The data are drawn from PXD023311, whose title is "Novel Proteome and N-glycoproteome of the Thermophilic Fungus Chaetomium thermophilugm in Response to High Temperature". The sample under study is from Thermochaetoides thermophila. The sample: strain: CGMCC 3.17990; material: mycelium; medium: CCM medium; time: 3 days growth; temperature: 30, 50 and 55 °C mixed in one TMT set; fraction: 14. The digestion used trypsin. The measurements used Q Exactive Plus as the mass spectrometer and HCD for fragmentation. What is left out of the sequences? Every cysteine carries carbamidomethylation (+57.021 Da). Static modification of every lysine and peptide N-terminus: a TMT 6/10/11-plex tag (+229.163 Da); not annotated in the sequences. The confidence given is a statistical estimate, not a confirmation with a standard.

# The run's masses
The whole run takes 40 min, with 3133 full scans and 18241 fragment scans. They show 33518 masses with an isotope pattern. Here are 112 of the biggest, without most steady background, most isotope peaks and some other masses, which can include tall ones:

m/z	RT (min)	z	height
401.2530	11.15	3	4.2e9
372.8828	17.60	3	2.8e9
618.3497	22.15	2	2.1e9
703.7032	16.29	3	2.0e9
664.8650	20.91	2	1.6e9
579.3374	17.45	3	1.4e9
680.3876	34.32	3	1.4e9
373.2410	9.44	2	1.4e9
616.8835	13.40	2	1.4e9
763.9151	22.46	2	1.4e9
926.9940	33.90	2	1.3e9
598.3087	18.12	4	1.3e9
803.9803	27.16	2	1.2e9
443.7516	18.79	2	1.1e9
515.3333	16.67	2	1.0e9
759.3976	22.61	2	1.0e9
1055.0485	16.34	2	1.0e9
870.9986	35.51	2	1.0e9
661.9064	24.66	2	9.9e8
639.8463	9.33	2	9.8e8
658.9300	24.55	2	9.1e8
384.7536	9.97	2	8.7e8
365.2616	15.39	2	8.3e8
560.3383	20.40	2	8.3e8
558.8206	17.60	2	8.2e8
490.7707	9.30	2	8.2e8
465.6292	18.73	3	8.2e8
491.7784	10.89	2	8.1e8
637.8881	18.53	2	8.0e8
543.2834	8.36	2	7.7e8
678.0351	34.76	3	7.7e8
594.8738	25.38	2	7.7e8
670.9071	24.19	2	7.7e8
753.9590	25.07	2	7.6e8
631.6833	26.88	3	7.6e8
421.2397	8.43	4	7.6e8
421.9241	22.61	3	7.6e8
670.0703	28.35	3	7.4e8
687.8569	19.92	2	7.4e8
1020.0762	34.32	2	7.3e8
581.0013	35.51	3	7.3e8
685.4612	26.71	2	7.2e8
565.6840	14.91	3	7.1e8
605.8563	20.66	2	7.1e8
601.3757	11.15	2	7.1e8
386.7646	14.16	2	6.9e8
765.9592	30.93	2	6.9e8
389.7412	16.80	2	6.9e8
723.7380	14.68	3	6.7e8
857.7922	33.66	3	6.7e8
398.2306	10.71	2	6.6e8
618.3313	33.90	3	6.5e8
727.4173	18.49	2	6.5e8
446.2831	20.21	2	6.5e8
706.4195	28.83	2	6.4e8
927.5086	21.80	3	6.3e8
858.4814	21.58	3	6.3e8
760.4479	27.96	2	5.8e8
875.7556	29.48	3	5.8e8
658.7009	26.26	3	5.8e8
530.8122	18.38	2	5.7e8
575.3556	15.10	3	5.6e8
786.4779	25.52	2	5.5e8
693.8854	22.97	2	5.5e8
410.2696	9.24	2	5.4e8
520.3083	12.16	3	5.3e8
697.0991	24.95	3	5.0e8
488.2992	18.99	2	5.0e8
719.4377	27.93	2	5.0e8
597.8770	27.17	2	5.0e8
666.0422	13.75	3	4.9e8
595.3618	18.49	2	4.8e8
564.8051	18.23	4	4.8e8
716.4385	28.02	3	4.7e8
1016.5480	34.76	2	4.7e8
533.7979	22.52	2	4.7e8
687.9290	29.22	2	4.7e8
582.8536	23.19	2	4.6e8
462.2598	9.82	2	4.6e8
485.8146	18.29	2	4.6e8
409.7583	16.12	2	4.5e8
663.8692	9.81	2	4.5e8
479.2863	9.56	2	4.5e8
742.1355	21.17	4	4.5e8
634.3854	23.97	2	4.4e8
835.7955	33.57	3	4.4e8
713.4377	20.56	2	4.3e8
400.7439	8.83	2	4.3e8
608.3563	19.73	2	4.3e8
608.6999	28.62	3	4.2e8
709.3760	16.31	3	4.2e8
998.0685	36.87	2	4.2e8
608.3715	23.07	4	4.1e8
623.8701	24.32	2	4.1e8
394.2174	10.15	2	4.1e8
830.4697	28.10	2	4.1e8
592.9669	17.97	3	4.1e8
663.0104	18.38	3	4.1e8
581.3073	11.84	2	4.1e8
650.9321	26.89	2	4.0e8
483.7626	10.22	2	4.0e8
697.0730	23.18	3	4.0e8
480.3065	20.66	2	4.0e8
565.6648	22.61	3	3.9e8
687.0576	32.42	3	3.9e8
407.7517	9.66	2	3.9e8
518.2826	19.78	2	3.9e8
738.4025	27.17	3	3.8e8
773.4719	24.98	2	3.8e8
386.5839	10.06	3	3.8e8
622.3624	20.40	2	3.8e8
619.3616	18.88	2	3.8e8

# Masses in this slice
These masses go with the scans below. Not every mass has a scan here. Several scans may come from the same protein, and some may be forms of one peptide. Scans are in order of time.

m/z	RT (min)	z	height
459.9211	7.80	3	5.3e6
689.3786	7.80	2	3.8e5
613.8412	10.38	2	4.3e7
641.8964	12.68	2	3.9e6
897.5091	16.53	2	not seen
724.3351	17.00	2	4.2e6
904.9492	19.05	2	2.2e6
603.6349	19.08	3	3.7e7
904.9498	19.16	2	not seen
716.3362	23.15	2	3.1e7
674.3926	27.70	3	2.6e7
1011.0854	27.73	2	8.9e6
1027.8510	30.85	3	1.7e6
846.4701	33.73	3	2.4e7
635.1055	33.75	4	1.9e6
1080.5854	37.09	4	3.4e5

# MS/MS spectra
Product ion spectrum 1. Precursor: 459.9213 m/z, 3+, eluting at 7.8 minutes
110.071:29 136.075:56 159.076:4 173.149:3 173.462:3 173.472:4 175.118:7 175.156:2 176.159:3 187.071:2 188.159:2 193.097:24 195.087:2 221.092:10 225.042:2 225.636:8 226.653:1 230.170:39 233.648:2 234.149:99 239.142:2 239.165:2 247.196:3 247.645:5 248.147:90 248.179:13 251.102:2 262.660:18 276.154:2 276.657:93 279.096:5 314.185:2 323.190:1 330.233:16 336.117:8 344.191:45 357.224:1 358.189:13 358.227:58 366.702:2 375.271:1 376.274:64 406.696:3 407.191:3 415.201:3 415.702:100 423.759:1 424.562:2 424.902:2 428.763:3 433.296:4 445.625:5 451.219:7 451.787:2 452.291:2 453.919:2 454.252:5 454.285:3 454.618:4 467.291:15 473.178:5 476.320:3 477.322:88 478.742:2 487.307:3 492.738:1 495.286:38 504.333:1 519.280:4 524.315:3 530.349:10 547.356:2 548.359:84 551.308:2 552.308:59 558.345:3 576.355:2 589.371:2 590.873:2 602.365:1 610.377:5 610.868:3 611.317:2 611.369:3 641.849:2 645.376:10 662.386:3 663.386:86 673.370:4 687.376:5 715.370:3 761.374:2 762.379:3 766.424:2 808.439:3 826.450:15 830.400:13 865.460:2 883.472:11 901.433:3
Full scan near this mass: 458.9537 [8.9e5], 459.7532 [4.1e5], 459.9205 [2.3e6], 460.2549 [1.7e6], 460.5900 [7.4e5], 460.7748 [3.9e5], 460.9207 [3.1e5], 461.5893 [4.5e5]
Interpretation: QHGYDATK [99%]
Source protein: Apurinic-apyrimidinic endonuclease 1 (CTHT_0067280, G0SGR4, Chaetomium thermophilum)
Peak annotations: immonium H = 110.071 | immonium Y = 136.075 | int(DA-CO) = 159.076 | int(DA) = 187.071 | int(GY-CO) = 193.097 | int(HG) = 195.087 | int(GY) = 221.092 | tag ion = 230.170 | b2-H2O++ = 239.142 | y2++ = 239.165 | b2++ = 248.147 | int(YD-CO) = 251.102 | y5+++ = 276.154 | b3++ = 276.657 | int(YD) = 279.096 | y4-H2O++ = 323.190 | a1 = 330.233 | int(GYD) = 336.117 | b4++ = 358.189 | b1 = 358.227 | y1 = 376.274 | b5-H2O++ = 406.696 | b5-NH3++ = 407.191 | b5++ = 415.702 | b6++ = 451.219 | p-H2O+++ = 453.919 | a2 = 467.291 | int(HGYD) = 473.178 | y2 = 477.322 | b7-H2O++ = 492.738 | b2 = 495.286 | a3 = 524.315 | y3-H2O = 530.349 | y3 = 548.359 | b3 = 552.308 | y4-H2O = 645.376 | y4 = 663.386 | a4 = 687.376 | b4 = 715.370 | y5-H2O = 808.439 | y5 = 826.450 | b5 = 830.400 | y6-H2O = 865.460 | y6 = 883.472 | b6 = 901.433

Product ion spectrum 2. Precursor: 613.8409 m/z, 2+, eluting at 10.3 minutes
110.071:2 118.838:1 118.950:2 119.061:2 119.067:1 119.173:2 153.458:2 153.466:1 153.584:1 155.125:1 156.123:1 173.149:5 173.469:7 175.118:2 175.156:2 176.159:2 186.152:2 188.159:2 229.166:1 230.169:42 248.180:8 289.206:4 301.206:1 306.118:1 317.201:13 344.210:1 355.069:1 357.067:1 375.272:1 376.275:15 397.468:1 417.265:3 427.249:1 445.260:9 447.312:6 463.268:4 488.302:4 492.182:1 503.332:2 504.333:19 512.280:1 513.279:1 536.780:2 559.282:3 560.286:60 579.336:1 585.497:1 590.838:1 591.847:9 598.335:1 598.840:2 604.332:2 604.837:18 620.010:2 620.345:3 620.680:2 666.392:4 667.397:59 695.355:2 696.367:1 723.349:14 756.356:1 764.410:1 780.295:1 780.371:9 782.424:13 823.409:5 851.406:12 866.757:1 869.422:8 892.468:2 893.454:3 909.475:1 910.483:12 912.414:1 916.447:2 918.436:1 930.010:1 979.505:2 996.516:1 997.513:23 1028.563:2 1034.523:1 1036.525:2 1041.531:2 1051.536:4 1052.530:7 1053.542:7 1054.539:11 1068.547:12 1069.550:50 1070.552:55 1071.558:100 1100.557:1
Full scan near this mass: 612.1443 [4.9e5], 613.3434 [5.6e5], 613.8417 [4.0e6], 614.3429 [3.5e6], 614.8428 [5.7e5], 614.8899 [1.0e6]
Interpretation: SQDYGAK [99%]
Source protein: 40S ribosomal protein S3 (CTHT_0026360, G0S6I7, Chaetomium thermophilum)
Peak annotations: tag ion = 230.169 | a1 = 289.206 | b1 = 317.201 | y1 = 376.275 | a2 = 417.265 | b2-H2O = 427.249 | b2 = 445.260 | y2 = 447.312 | y3 = 504.333 | b3 = 560.286 | p-H2O++ = 604.837 | y4 = 667.397 | a4 = 695.355 | b4 = 723.349 | y5-H2O = 764.410 | b5 = 780.371 | y5 = 782.424 | a6 = 823.409 | b6 = 851.406 | y6-H2O = 892.468 | y6-NH3 = 893.454 | y6 = 910.483

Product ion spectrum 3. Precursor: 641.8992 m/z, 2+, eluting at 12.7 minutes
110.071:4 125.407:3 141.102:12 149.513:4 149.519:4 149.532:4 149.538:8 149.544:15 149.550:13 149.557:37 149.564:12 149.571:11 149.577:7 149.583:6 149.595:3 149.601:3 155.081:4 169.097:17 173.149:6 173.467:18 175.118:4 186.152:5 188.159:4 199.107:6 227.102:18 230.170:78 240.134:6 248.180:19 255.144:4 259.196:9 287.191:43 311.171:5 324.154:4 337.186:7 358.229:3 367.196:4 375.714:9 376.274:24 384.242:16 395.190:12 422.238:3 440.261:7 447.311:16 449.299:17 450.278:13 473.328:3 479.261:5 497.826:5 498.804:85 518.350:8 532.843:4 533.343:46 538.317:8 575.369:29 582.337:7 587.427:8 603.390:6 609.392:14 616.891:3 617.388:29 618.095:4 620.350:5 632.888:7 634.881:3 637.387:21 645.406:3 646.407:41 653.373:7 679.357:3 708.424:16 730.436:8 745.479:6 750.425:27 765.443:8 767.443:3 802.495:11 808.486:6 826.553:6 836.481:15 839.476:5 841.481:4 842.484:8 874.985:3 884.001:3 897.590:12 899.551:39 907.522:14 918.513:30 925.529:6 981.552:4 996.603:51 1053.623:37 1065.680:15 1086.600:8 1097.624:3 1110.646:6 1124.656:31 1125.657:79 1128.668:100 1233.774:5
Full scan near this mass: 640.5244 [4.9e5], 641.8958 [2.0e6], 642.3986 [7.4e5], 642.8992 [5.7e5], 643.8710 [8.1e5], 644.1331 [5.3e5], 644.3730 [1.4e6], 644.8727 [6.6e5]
Interpretation: GPPGVAGAAK [99%]
Source protein: Putative ADP-ribosylation factor (CTHT_0022370, G0S432, Chaetomium thermophilum)
Peak annotations: tag ion = 230.170 | a1 = 259.196 | b1 = 287.191 | y1 = 376.274 | b2 = 384.242 | int(PPGVA) = 422.238 | y2 = 447.311 | y8++ = 450.278 | int(PPGVAG) = 479.261 | y9++ = 498.804 | y3 = 518.350 | b4 = 538.317 | y4 = 575.369 | a5 = 609.392 | p-H2O++ = 632.888 | b5 = 637.387 | y5 = 646.407 | b6 = 708.424 | y6 = 745.479 | b7 = 765.443 | y7 = 802.495 | a8 = 808.486 | b8 = 836.481 | y8 = 899.551 | b9 = 907.522 | y9 = 996.603

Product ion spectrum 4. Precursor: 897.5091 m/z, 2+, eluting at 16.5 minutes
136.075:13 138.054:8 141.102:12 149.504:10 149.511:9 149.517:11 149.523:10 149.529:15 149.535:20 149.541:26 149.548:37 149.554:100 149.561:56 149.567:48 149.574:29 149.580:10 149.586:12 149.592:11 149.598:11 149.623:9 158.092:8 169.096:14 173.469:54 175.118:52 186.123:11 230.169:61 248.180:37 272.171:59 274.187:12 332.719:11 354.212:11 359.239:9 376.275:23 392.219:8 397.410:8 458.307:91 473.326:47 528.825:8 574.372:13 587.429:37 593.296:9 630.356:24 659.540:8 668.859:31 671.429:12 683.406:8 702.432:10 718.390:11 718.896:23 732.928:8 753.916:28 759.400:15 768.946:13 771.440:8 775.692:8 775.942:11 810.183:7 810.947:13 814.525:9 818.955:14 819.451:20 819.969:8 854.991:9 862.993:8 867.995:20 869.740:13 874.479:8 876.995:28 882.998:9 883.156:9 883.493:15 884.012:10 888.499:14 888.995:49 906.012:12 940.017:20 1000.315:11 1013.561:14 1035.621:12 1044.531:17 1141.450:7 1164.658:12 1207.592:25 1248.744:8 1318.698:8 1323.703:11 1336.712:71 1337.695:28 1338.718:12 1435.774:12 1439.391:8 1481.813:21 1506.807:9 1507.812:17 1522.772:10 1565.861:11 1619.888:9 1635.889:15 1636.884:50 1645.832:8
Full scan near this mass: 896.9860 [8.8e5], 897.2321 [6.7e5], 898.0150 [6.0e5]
Interpretation: KYGVEEGDVALR [99%]
Source protein: Alpha-keto ester reductase-like protein (CTHT_0006030, G0RYA8, Chaetomium thermophilum)
Peak annotations: immonium Y = 136.075 | y1-NH3 = 158.092 | y1 = 175.118 | tag ion = 230.169 | y3 = 359.239 | y4 = 458.307 | b1 = 587.429 | y6 = 630.356 | b8++ = 668.859 | b9++ = 718.390 | b10++ = 753.916 | y7 = 759.400 | p-H2O++ = 888.499 | p-NH3++ = 888.995 | b5 = 1035.621 | y10 = 1044.531 | b6 = 1164.658 | y11 = 1207.592 | b8-H2O = 1318.698 | b8 = 1336.712 | b9 = 1435.774 | b10 = 1506.807 | b11 = 1619.888

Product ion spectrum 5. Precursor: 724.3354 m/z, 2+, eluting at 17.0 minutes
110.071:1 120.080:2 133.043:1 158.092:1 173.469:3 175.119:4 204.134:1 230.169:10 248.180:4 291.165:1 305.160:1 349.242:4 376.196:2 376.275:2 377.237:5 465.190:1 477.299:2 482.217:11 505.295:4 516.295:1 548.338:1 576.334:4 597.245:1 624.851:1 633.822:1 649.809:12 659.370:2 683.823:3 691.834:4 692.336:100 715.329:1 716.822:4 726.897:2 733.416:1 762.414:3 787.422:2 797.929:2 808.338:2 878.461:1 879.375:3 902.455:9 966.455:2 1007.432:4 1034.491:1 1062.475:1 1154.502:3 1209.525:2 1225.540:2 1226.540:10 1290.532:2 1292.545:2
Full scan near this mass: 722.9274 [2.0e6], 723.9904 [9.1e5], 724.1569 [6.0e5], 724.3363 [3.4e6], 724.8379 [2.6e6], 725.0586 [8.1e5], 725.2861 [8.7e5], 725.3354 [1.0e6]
Interpretation: FQAM(+15.99)QDCFR [99%]
Source protein: Mitochondrial intermembrane space import and assembly protein 40 (CTHT_0064920, G0SG38, Chaetomium thermophilum)
Peak annotations: immonium F = 120.080 | immonium C(cam) = 133.043 | y1-NH3 = 158.092 | y1 = 175.119 | tag ion = 230.169 | y2-NH3 = 305.160 | a1 = 349.242 | b1 = 377.237 | y3-NH3 = 465.190 | a2 = 477.299 | y3 = 482.217 | b2 = 505.295 | a3 = 548.338 | b3 = 576.334 | y4 = 597.245 | b4-CH4SO = 659.370 | p-CH4SO++ = 692.336 | p-H2O++ = 715.329 | y6-CH4SO = 808.338 | y7-CH4SO = 879.375 | b6-CH4SO = 902.455 | b6 = 966.455 | y8-CH4SO = 1007.432

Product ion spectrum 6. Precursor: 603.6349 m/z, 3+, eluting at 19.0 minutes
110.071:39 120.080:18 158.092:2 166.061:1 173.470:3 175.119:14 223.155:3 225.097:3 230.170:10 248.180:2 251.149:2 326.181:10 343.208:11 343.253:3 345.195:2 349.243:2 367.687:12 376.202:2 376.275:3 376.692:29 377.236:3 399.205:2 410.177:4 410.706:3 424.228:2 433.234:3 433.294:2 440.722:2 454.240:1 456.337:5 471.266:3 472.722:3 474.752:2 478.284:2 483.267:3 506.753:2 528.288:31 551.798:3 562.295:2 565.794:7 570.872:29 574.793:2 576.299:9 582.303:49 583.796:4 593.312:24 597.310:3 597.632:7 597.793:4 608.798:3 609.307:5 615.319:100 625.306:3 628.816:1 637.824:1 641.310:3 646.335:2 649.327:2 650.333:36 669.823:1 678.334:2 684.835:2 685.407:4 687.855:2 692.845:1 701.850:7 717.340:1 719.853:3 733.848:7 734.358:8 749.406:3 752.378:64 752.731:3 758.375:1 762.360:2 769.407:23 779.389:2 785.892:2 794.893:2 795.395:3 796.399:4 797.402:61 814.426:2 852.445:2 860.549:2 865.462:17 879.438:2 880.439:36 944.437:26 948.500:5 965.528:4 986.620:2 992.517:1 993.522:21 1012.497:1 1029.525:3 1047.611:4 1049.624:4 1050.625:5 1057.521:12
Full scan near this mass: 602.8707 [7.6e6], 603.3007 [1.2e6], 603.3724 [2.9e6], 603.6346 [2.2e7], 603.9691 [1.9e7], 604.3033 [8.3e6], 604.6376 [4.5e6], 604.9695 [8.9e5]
Interpretation: FTDGFM(+15.99)IHSGQPAR [99%]
Source protein: 40S ribosomal protein S3 (CTHT_0026360, G0S6I7, Chaetomium thermophilum)
Peak annotations: immonium H = 110.071 | immonium F = 120.080 | y1-NH3 = 158.092 | y1 = 175.119 | int(IH-CO) = 223.155 | int(HS) = 225.097 | tag ion = 230.170 | int(IH) = 251.149 | y3-NH3 = 326.181 | y3 = 343.208 | a1 = 349.243 | y7-H2O++ = 367.687 | y7++ = 376.692 | b1 = 377.236 | int(HSGQ) = 410.177 | y8-H2O++ = 424.228 | y8++ = 433.234 | y4-NH3 = 454.240 | y4 = 471.266 | y9-CH4SO++ = 474.752 | b2 = 478.284 | y9++ = 506.753 | y5 = 528.288 | p-CH4SO+++ = 582.303 | b3 = 593.312 | y6-H2O = 597.310 | p-H2O+++ = 597.632 | b8++ = 597.793 | y11++ = 608.798 | y6 = 615.319 | b9++ = 641.310 | b4 = 650.333 | b10++ = 669.823 | b11++ = 733.848 | y7 = 752.378 | a5 = 769.407 | b5-H2O = 779.389 | b5 = 797.402 | y8 = 865.462 | b6-CH4SO = 880.439 | b6 = 944.437 | y9-CH4SO = 948.500 | b7-CH4SO = 993.522 | y9 = 1012.497 | a7 = 1029.525 | b7 = 1057.521

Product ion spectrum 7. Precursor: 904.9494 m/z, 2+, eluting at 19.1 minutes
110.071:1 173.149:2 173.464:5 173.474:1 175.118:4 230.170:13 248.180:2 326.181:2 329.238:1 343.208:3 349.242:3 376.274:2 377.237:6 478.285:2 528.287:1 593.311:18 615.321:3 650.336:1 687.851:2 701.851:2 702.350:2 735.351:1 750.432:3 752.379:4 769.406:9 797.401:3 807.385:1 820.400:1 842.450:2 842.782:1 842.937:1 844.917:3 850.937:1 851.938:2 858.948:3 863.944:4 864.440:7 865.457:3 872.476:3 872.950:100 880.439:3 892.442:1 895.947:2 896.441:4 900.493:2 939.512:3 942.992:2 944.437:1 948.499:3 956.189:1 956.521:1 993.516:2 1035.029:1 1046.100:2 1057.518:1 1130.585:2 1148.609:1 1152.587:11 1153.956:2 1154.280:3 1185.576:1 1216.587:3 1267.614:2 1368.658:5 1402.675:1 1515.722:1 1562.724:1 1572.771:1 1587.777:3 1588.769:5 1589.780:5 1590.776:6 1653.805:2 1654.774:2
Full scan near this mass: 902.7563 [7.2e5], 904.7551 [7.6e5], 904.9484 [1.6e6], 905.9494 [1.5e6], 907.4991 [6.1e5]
The same neutral mass as scan 6, in a different charge state and at about the same time. Shared peaks include scan 6's b6, b7, y1, y3, y5, y6, y7 and y8.
Interpretation: FTDGFM(+15.99)IHSGQPAR [99%]
Source protein: 40S ribosomal protein S3 (CTHT_0026360, G0S6I7, Chaetomium thermophilum)
Peak annotations: immonium H = 110.071 | y1 = 175.118 | tag ion = 230.170 | y3-NH3 = 326.181 | y3 = 343.208 | a1 = 349.242 | b1 = 377.237 | b2 = 478.285 | y5 = 528.287 | b3 = 593.311 | y6 = 615.321 | b4 = 650.336 | y7-NH3 = 735.351 | y7 = 752.379 | a5 = 769.406 | b5 = 797.401 | y8 = 865.457 | p-CH4SO++ = 872.950 | b6-CH4SO = 880.439 | p-H2O++ = 895.947 | p-NH3++ = 896.441 | b6 = 944.437 | y9-CH4SO = 948.499 | b7-CH4SO = 993.516 | b7 = 1057.518 | b8-CH4SO = 1130.585 | y11-CH4SO = 1152.587 | y11 = 1216.587 | y12-CH4SO = 1267.614 | y13-CH4SO = 1368.658

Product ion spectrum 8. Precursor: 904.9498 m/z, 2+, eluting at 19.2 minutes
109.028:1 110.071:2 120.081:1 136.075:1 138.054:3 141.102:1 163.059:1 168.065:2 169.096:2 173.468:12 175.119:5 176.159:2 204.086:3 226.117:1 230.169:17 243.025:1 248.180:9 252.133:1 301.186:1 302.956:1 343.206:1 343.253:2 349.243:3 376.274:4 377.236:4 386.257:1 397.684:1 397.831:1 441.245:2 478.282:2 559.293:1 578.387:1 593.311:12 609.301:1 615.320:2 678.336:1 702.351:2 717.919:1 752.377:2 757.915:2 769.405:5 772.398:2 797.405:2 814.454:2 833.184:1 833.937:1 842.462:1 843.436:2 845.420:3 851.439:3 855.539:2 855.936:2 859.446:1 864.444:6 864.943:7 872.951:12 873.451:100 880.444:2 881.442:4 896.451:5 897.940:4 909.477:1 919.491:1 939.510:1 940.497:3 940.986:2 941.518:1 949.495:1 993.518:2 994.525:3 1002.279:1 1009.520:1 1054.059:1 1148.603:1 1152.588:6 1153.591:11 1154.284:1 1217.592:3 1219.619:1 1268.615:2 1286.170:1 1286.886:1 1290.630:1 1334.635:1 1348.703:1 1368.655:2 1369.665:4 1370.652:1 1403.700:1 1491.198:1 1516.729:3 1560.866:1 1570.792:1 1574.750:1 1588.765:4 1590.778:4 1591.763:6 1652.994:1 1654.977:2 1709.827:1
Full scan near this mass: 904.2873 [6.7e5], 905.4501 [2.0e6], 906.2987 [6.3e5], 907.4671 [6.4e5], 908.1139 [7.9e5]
Same precursor as scan 7 and at about the same time. The peaks in common include that scan's b1, b2, b3, b5, y1, y3, y6 and y7.
Interpretation: FTDGFM(+15.99)IHSGQPAR [90%]
Source protein: 40S ribosomal protein S3 (CTHT_0026360, G0S6I7, Chaetomium thermophilum)
Peak annotations: immonium H = 110.071 | immonium F = 120.081 | y1 = 175.119 | tag ion = 230.169 | y3 = 343.206 | a1 = 349.243 | b1 = 377.236 | b2 = 478.282 | b3 = 593.311 | y6 = 615.320 | y7 = 752.377 | a5 = 769.405 | b5 = 797.405 | p-CH4SO++ = 872.951 | b7-CH4SO = 993.518 | b7-CH4SO M+1 = 994.525 | y11-CH4SO = 1152.588 | y13-CH4SO = 1368.655

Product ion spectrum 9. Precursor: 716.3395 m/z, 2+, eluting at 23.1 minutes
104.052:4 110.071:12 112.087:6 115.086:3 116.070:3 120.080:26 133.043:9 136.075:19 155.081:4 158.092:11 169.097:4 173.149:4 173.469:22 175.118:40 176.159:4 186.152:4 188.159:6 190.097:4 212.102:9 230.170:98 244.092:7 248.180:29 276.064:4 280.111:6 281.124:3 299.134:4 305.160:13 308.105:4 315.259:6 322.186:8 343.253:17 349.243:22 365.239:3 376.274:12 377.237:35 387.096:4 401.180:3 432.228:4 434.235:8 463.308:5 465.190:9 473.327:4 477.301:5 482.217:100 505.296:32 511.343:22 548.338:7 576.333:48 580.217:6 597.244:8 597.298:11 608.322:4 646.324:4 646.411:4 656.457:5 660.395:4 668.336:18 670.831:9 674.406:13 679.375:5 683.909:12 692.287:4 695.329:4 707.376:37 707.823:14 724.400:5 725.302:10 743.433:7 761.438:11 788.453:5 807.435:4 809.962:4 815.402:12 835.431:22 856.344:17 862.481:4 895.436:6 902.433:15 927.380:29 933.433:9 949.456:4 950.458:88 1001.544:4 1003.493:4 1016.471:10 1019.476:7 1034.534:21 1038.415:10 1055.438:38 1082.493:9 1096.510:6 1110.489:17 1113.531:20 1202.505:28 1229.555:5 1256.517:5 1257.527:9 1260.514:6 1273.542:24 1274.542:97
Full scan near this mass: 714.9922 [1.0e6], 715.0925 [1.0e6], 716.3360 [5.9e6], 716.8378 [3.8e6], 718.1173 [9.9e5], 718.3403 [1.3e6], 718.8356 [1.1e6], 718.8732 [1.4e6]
Compared with scan 5, the neutral mass is about 15.99 Da lighter. The peaks in common include scan 5's b1, b2, b3, y1, y3 and y4. Moved by the same mass: scan 5's b6 to 950.458.
Interpretation: FQAMQDCFR [99%]
Source protein: Mitochondrial intermembrane space import and assembly protein 40 (CTHT_0064920, G0SG38, Chaetomium thermophilum)
Peak annotations: immonium M = 104.052 | immonium R-NH3 = 112.087 | immonium F = 120.080 | immonium C(cam) = 133.043 | y1-NH3 = 158.092 | y1 = 175.118 | tag ion = 230.170 | int(QD) = 244.092 | int(DC) = 276.064 | int(CF-CO) = 280.111 | y2-NH3 = 305.160 | int(CF) = 308.105 | y2 = 322.186 | a1 = 349.243 | b1 = 377.237 | y3-NH3 = 465.190 | a2 = 477.301 | y3 = 482.217 | b2 = 505.296 | a3 = 548.338 | b3 = 576.333 | y4-NH3 = 580.217 | y4 = 597.244 | a4 = 679.375 | b4 = 707.376 | p-NH3++ = 707.823 | y5 = 725.302 | a5 = 807.435 | b5 = 835.431 | y6 = 856.344 | y7 = 927.380 | b6-NH3 = 933.433 | b6 = 950.458 | y8-NH3 = 1038.415 | y8 = 1055.438 | a7 = 1082.493 | b7 = 1110.489

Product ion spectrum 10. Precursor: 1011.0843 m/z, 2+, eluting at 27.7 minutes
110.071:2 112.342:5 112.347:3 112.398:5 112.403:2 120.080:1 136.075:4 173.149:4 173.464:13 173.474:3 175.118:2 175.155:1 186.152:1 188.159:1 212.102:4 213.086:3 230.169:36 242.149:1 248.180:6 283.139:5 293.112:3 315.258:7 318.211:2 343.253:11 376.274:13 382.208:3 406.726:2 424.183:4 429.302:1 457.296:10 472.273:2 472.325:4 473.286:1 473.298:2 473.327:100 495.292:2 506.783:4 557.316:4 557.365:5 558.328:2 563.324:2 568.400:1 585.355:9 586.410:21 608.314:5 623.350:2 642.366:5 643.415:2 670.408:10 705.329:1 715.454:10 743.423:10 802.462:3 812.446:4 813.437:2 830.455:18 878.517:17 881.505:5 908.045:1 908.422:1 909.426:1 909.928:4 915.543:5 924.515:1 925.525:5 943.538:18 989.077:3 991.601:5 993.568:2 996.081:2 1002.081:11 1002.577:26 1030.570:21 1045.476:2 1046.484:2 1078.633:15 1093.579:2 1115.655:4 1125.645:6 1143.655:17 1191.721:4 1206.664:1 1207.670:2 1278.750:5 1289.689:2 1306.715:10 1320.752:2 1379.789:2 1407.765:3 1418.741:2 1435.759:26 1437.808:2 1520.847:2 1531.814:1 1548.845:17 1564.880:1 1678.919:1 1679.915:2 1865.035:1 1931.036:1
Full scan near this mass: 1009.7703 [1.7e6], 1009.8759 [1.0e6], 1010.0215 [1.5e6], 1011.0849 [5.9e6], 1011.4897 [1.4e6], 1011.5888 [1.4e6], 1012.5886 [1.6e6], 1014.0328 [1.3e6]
Interpretation: LNQGTSISIYELPK [99%]
Source protein: Eukaryotic translation initiation factor 3 subunit B (PRT1, G0RXS6, Chaetomium thermophilum)
Peak annotations: immonium Y = 136.075 | tag ion = 230.169 | int(YE) = 293.112 | a1 = 315.258 | b1 = 343.253 | y1 = 376.274 | a2 = 429.302 | b2 = 457.296 | y2 = 473.327 | a3 = 557.365 | y3-H2O = 568.400 | b3 = 585.355 | y3 = 586.410 | y4 = 715.454 | b5 = 743.423 | a6 = 802.462 | b6-H2O = 812.446 | b6 = 830.455 | y5 = 878.517 | a7 = 915.543 | b7-H2O = 925.525 | b7 = 943.538 | y6 = 991.601 | p-H2O++ = 1002.081 | p-NH3++ = 1002.577 | b8 = 1030.570 | y7 = 1078.633 | a9 = 1115.655 | b9-H2O = 1125.645 | b9 = 1143.655 | y8 = 1191.721 | y9 = 1278.750 | b10-NH3 = 1289.689 | b10 = 1306.715 | y10 = 1379.789 | a11 = 1407.765 | b11-NH3 = 1418.741 | b11 = 1435.759 | a12 = 1520.847 | b12-NH3 = 1531.814 | b12 = 1548.845 | y12 = 1564.880 | y13 = 1678.919 | y13 M+1 = 1679.915

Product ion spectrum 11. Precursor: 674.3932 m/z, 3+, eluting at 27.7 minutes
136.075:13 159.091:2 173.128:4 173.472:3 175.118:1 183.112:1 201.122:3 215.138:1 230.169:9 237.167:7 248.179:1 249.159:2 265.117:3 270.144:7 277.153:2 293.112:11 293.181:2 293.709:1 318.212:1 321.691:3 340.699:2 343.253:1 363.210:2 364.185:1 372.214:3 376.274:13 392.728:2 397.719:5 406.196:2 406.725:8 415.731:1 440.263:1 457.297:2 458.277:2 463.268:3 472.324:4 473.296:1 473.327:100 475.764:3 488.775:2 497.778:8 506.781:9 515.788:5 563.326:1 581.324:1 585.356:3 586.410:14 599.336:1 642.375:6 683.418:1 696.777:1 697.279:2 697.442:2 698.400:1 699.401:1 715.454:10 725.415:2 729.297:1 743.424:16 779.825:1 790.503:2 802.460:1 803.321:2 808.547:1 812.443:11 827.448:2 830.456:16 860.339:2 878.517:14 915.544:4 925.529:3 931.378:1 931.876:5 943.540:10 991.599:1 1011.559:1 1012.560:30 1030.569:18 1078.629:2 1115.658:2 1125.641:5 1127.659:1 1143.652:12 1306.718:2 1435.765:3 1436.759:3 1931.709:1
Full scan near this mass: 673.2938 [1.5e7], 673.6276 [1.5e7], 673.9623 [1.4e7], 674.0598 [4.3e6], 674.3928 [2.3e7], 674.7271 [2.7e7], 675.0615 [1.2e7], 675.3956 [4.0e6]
The same neutral mass as scan 10, at another charge and at about the same time. The peaks in common include scan 10's b11, y1, y2, y3, y4, y5, y6 and y7.
Interpretation: LNQGTSISIYELPK [99%]
Source protein: Eukaryotic translation initiation factor 3 subunit B (PRT1, G0RXS6, Chaetomium thermophilum)
Peak annotations: immonium Y = 136.075 | int(SI-CO) = 173.128 | int(SI-H2O) = 183.112 | int(SI) = 201.122 | tag ion = 230.169 | y2++ = 237.167 | int(IY-CO) = 249.159 | int(YE-CO) = 265.117 | int(IY) = 277.153 | int(YE) = 293.112 | y3++ = 293.709 | b1 = 343.253 | int(SIY) = 364.185 | y1 = 376.274 | int(IYE) = 406.196 | b2 = 457.297 | y2 = 473.327 | b3 = 585.356 | y3 = 586.410 | b4 = 642.375 | y4-H2O = 697.442 | y4 = 715.454 | b5-H2O = 725.415 | b5 = 743.424 | a6 = 802.460 | b6-H2O = 812.443 | b6 = 830.456 | y5 = 878.517 | a7 = 915.544 | b7-H2O = 925.529 | b7 = 943.540 | y6 = 991.599 | b8-H2O = 1012.560 | b8 = 1030.569 | y7 = 1078.629 | a9 = 1115.658 | b9-H2O = 1125.641 | b9 = 1143.652 | b10 = 1306.718 | b11 = 1435.765 | b11 M+1 = 1436.759

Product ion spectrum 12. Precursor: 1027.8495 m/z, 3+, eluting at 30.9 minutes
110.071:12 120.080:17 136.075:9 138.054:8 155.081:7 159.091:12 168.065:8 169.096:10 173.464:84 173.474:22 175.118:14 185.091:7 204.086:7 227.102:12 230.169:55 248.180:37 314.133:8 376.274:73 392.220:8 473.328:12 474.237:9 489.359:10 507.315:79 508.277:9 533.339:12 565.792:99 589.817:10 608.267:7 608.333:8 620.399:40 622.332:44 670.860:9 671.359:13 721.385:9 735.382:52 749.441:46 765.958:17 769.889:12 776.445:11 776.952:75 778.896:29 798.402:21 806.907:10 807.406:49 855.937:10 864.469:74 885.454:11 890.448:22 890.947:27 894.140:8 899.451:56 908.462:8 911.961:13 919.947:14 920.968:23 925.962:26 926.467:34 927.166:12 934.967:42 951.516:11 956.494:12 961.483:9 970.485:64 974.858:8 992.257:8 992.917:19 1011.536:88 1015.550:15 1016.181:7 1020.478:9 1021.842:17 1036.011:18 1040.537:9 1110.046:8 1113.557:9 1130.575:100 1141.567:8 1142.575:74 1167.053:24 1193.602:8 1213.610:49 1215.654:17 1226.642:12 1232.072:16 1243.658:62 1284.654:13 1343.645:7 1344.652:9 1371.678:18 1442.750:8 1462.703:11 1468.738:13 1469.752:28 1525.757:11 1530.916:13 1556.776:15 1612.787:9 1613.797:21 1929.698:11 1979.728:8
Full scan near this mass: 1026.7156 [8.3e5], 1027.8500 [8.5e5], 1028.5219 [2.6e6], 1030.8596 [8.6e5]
Interpretation: FRPQQEDLPESGPSAAMFDEIMK [99%]
Source protein: Aspartyl-tRNA synthetase-like protein (CTHT_0060810, G0SF50, Chaetomium thermophilum)
Peak annotations: immonium F = 120.080 | int(GP) = 155.081 | int(PS) = 185.091 | int(PE) = 227.102 | tag ion = 230.169 | int(PES) = 314.133 | y1 = 376.274 | y2 = 507.315 | b6++ = 508.277 | b2 = 533.339 | b7++ = 565.792 | y3 = 620.399 | b8++ = 622.332 | b9++ = 670.860 | b9++ M+1 = 671.359 | b10++ = 735.382 | y4 = 749.441 | b11-H2O++ = 769.889 | b11++ = 778.896 | b12-H2O++ = 798.402 | b12++ = 807.406 | b13++ = 855.937 | y5 = 864.469 | b14-H2O++ = 890.448 | b14-H2O++ M+1 = 890.947 | b14++ = 899.451 | y15++ = 919.947 | b15-H2O++ = 925.962 | b15-H2O++ M+1 = 926.467 | b15++ = 934.967 | b16-H2O++ = 961.483 | b16++ = 970.485 | y6 = 1011.536 | b6 = 1015.550 | p-H2O+++ = 1021.842 | b17++ = 1036.011 | b7-NH3 = 1113.557 | b7 = 1130.575 | y7 = 1142.575 | b19++ = 1167.053 | y8 = 1213.610 | b8-NH3 = 1226.642 | b8 = 1243.658 | y9 = 1284.654 | y10 = 1371.678 | y11 = 1468.738 | b10 = 1469.752 | y12 = 1525.757 | b11 = 1556.776 | y13 = 1612.787 | b12 = 1613.797

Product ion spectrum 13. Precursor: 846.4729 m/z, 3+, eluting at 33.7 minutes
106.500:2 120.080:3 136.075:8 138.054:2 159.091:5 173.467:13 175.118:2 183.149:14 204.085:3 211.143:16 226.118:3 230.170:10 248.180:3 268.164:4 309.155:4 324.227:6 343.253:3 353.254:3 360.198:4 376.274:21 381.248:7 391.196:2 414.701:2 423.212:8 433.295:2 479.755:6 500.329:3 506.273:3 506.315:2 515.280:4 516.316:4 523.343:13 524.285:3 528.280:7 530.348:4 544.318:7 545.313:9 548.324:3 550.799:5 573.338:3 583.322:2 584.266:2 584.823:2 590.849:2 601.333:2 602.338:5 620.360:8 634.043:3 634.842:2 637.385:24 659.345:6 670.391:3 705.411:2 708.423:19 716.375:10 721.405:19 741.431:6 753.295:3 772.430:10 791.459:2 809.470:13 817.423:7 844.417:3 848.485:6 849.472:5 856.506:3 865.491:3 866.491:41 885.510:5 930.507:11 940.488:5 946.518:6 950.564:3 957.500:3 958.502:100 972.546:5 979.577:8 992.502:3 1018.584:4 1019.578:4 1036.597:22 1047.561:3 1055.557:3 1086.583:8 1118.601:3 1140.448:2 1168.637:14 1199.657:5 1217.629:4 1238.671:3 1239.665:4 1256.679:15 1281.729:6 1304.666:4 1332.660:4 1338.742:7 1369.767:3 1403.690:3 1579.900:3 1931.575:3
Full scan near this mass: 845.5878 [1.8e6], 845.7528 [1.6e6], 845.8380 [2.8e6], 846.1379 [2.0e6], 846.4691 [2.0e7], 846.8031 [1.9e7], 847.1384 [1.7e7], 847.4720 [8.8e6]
Interpretation: LSDGNEIPLLGYGLGTANFK [99%]
Source protein: Alpha-keto ester reductase-like protein (CTHT_0006030, G0RYA8, Chaetomium thermophilum)
Peak annotations: immonium F = 120.080 | immonium Y = 136.075 | int(IP-CO) = 183.149 | int(IP) = 211.143 | tag ion = 230.170 | int(IPL) = 324.227 | b1 = 343.253 | y1 = 376.274 | int(PLLG) = 381.248 | int(LGYG) = 391.196 | y2-NH3 = 506.315 | y2 = 523.343 | b3 = 545.313 | int(PLLGYG) = 601.333 | b4 = 602.338 | y3-NH3 = 620.360 | y3 = 637.385 | y4 = 708.423 | b5 = 716.375 | y5-H2O = 791.459 | y5 = 809.470 | y6-H2O = 848.485 | y6-NH3 = 849.472 | y6 = 866.491 | a7 = 930.507 | b7-H2O = 940.488 | b7 = 958.502 | y7 = 979.577 | y8-H2O = 1018.584 | y8-NH3 = 1019.578 | y8 = 1036.597 | b8 = 1055.557 | b9 = 1168.637 | y9 = 1199.657 | y10-H2O = 1238.671 | y10-NH3 = 1239.665 | y10 = 1256.679 | b10 = 1281.729 | b11 = 1338.742 | y11 = 1369.767 | y13 = 1579.900

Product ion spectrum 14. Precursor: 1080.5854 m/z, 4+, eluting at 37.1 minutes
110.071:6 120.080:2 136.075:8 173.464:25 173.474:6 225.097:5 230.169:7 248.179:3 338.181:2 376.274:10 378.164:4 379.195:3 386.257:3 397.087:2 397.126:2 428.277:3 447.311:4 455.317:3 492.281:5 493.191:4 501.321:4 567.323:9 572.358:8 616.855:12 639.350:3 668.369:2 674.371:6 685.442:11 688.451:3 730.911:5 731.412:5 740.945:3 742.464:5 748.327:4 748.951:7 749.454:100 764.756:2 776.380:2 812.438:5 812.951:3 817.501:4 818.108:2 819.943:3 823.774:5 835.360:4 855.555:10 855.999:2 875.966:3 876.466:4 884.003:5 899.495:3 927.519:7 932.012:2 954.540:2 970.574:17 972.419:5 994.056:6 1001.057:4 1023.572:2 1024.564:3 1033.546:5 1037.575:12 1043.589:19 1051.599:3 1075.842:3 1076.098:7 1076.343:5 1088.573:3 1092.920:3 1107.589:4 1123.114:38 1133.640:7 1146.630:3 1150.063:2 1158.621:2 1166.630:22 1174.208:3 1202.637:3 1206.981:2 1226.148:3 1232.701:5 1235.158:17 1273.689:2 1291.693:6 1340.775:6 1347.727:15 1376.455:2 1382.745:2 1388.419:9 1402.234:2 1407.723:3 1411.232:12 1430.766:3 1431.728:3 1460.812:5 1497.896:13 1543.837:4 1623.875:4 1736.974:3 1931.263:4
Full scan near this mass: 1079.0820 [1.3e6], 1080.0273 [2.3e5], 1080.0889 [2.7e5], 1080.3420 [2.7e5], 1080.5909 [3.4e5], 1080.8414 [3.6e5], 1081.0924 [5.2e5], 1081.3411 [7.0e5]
Interpretation: SLAALGLDYVDLYLIHSPFFSGPDPKPEELQAK selected as M+1 [90%]
Source protein: Alpha-keto ester reductase-like protein (CTHT_0006030, G0RYA8, Chaetomium thermophilum)
Peak annotations: immonium H = 110.071 | immonium F = 120.080 | immonium Y = 136.075 | int(HS) = 225.097 | tag ion = 230.169 | int(IHS) = 338.181 | y1 = 376.274 | int(DYV) = 378.164 | y2 = 447.311 | int(PK) = 455.317 | int(DYVD) = 493.191 | b3 = 501.321 | b4 = 572.358 | b5 = 685.442 | y4 = 688.451 | y9-NH3++ = 740.945 | b6 = 742.464 | y9++ = 749.454 | y5 = 817.501 | y18+++ = 823.774 | b7 = 855.555 | y12++ = 884.003 | y13++ = 927.519 | b8 = 970.574 | b16++ = 994.056 | y14++ = 1001.057 | b17++ = 1037.575 | y7 = 1043.589 | p-H2O++++ = 1075.842 | p-H2O++++ M+1 = 1076.098 | p-H2O++++ M+2 = 1076.343 | y16++ = 1123.114 | b9 = 1133.640 | y17++ = 1166.630 | y18-H2O++ = 1226.148 | b10 = 1232.701 | y18++ = 1235.158 | y19++ = 1291.693 | b11 = 1347.727 | b24-H2O++ = 1402.234 | b24++ = 1411.232 | b12 = 1460.812 | y9 = 1497.896 | y23++ = 1543.837 | b13 = 1623.875 | b14 = 1736.974

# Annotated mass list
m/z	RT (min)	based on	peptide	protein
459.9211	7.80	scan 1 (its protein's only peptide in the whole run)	QHGYDATK	Apurinic-apyrimidinic endonuclease 1 (G0SGR4) (rests on one peptide)
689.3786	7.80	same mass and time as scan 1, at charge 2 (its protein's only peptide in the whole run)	QHGYDATK	Apurinic-apyrimidinic endonuclease 1 (G0SGR4) (rests on one peptide)
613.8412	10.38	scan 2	SQDYGAK	40S ribosomal protein S3 (G0S6I7)
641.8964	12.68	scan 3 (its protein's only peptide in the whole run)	GPPGVAGAAK	Putative ADP-ribosylation factor (G0S432) (rests on one peptide)
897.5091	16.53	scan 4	KYGVEEGDVALR	Alpha-keto ester reductase-like protein (G0RYA8)
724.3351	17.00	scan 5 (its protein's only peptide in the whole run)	FQAM(+15.99)QDCFR	Mitochondrial intermembrane space import and assembly protein 40 (G0SG38) (rests on one peptide)
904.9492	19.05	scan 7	FTDGFM(+15.99)IHSGQPAR	40S ribosomal protein S3 (G0S6I7)
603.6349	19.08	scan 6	FTDGFM(+15.99)IHSGQPAR	40S ribosomal protein S3 (G0S6I7)
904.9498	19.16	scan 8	FTDGFM(+15.99)IHSGQPAR	40S ribosomal protein S3 (G0S6I7)
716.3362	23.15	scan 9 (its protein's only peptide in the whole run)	FQAMQDCFR	Mitochondrial intermembrane space import and assembly protein 40 (G0SG38) (rests on one peptide)
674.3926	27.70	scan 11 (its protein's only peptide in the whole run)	LNQGTSISIYELPK	PRT1 (rests on one peptide)
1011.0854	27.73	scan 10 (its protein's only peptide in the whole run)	LNQGTSISIYELPK	PRT1 (rests on one peptide)
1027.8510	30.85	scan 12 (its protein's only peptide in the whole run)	FRPQQEDLPESGPSAAMFDEIMK	Aspartyl-tRNA synthetase-like protein (G0SF50) (rests on one peptide)
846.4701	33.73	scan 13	LSDGNEIPLLGYGLGTANFK	Alpha-keto ester reductase-like protein (G0RYA8)
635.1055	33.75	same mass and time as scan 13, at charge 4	LSDGNEIPLLGYGLGTANFK	Alpha-keto ester reductase-like protein (G0RYA8)
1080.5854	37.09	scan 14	SLAALGLDYVDLYLIHSPFFSGPDPKPEELQAK selected as M+1	Alpha-keto ester reductase-like protein (G0RYA8)

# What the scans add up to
- Scans 2, 6, 7 and 8: 2 peptides of 40S ribosomal protein S3 (CTHT_0026360, G0S6I7, Chaetomium thermophilum). These scans cover residues 155-168 and 227-233 of its 254 residues.
- Scans 4, 13 and 14: 3 peptides of Alpha-keto ester reductase-like protein (CTHT_0006030, G0RYA8, Chaetomium thermophilum). These scans cover residues 14-33, 106-138 and 231-242 of its 304 residues.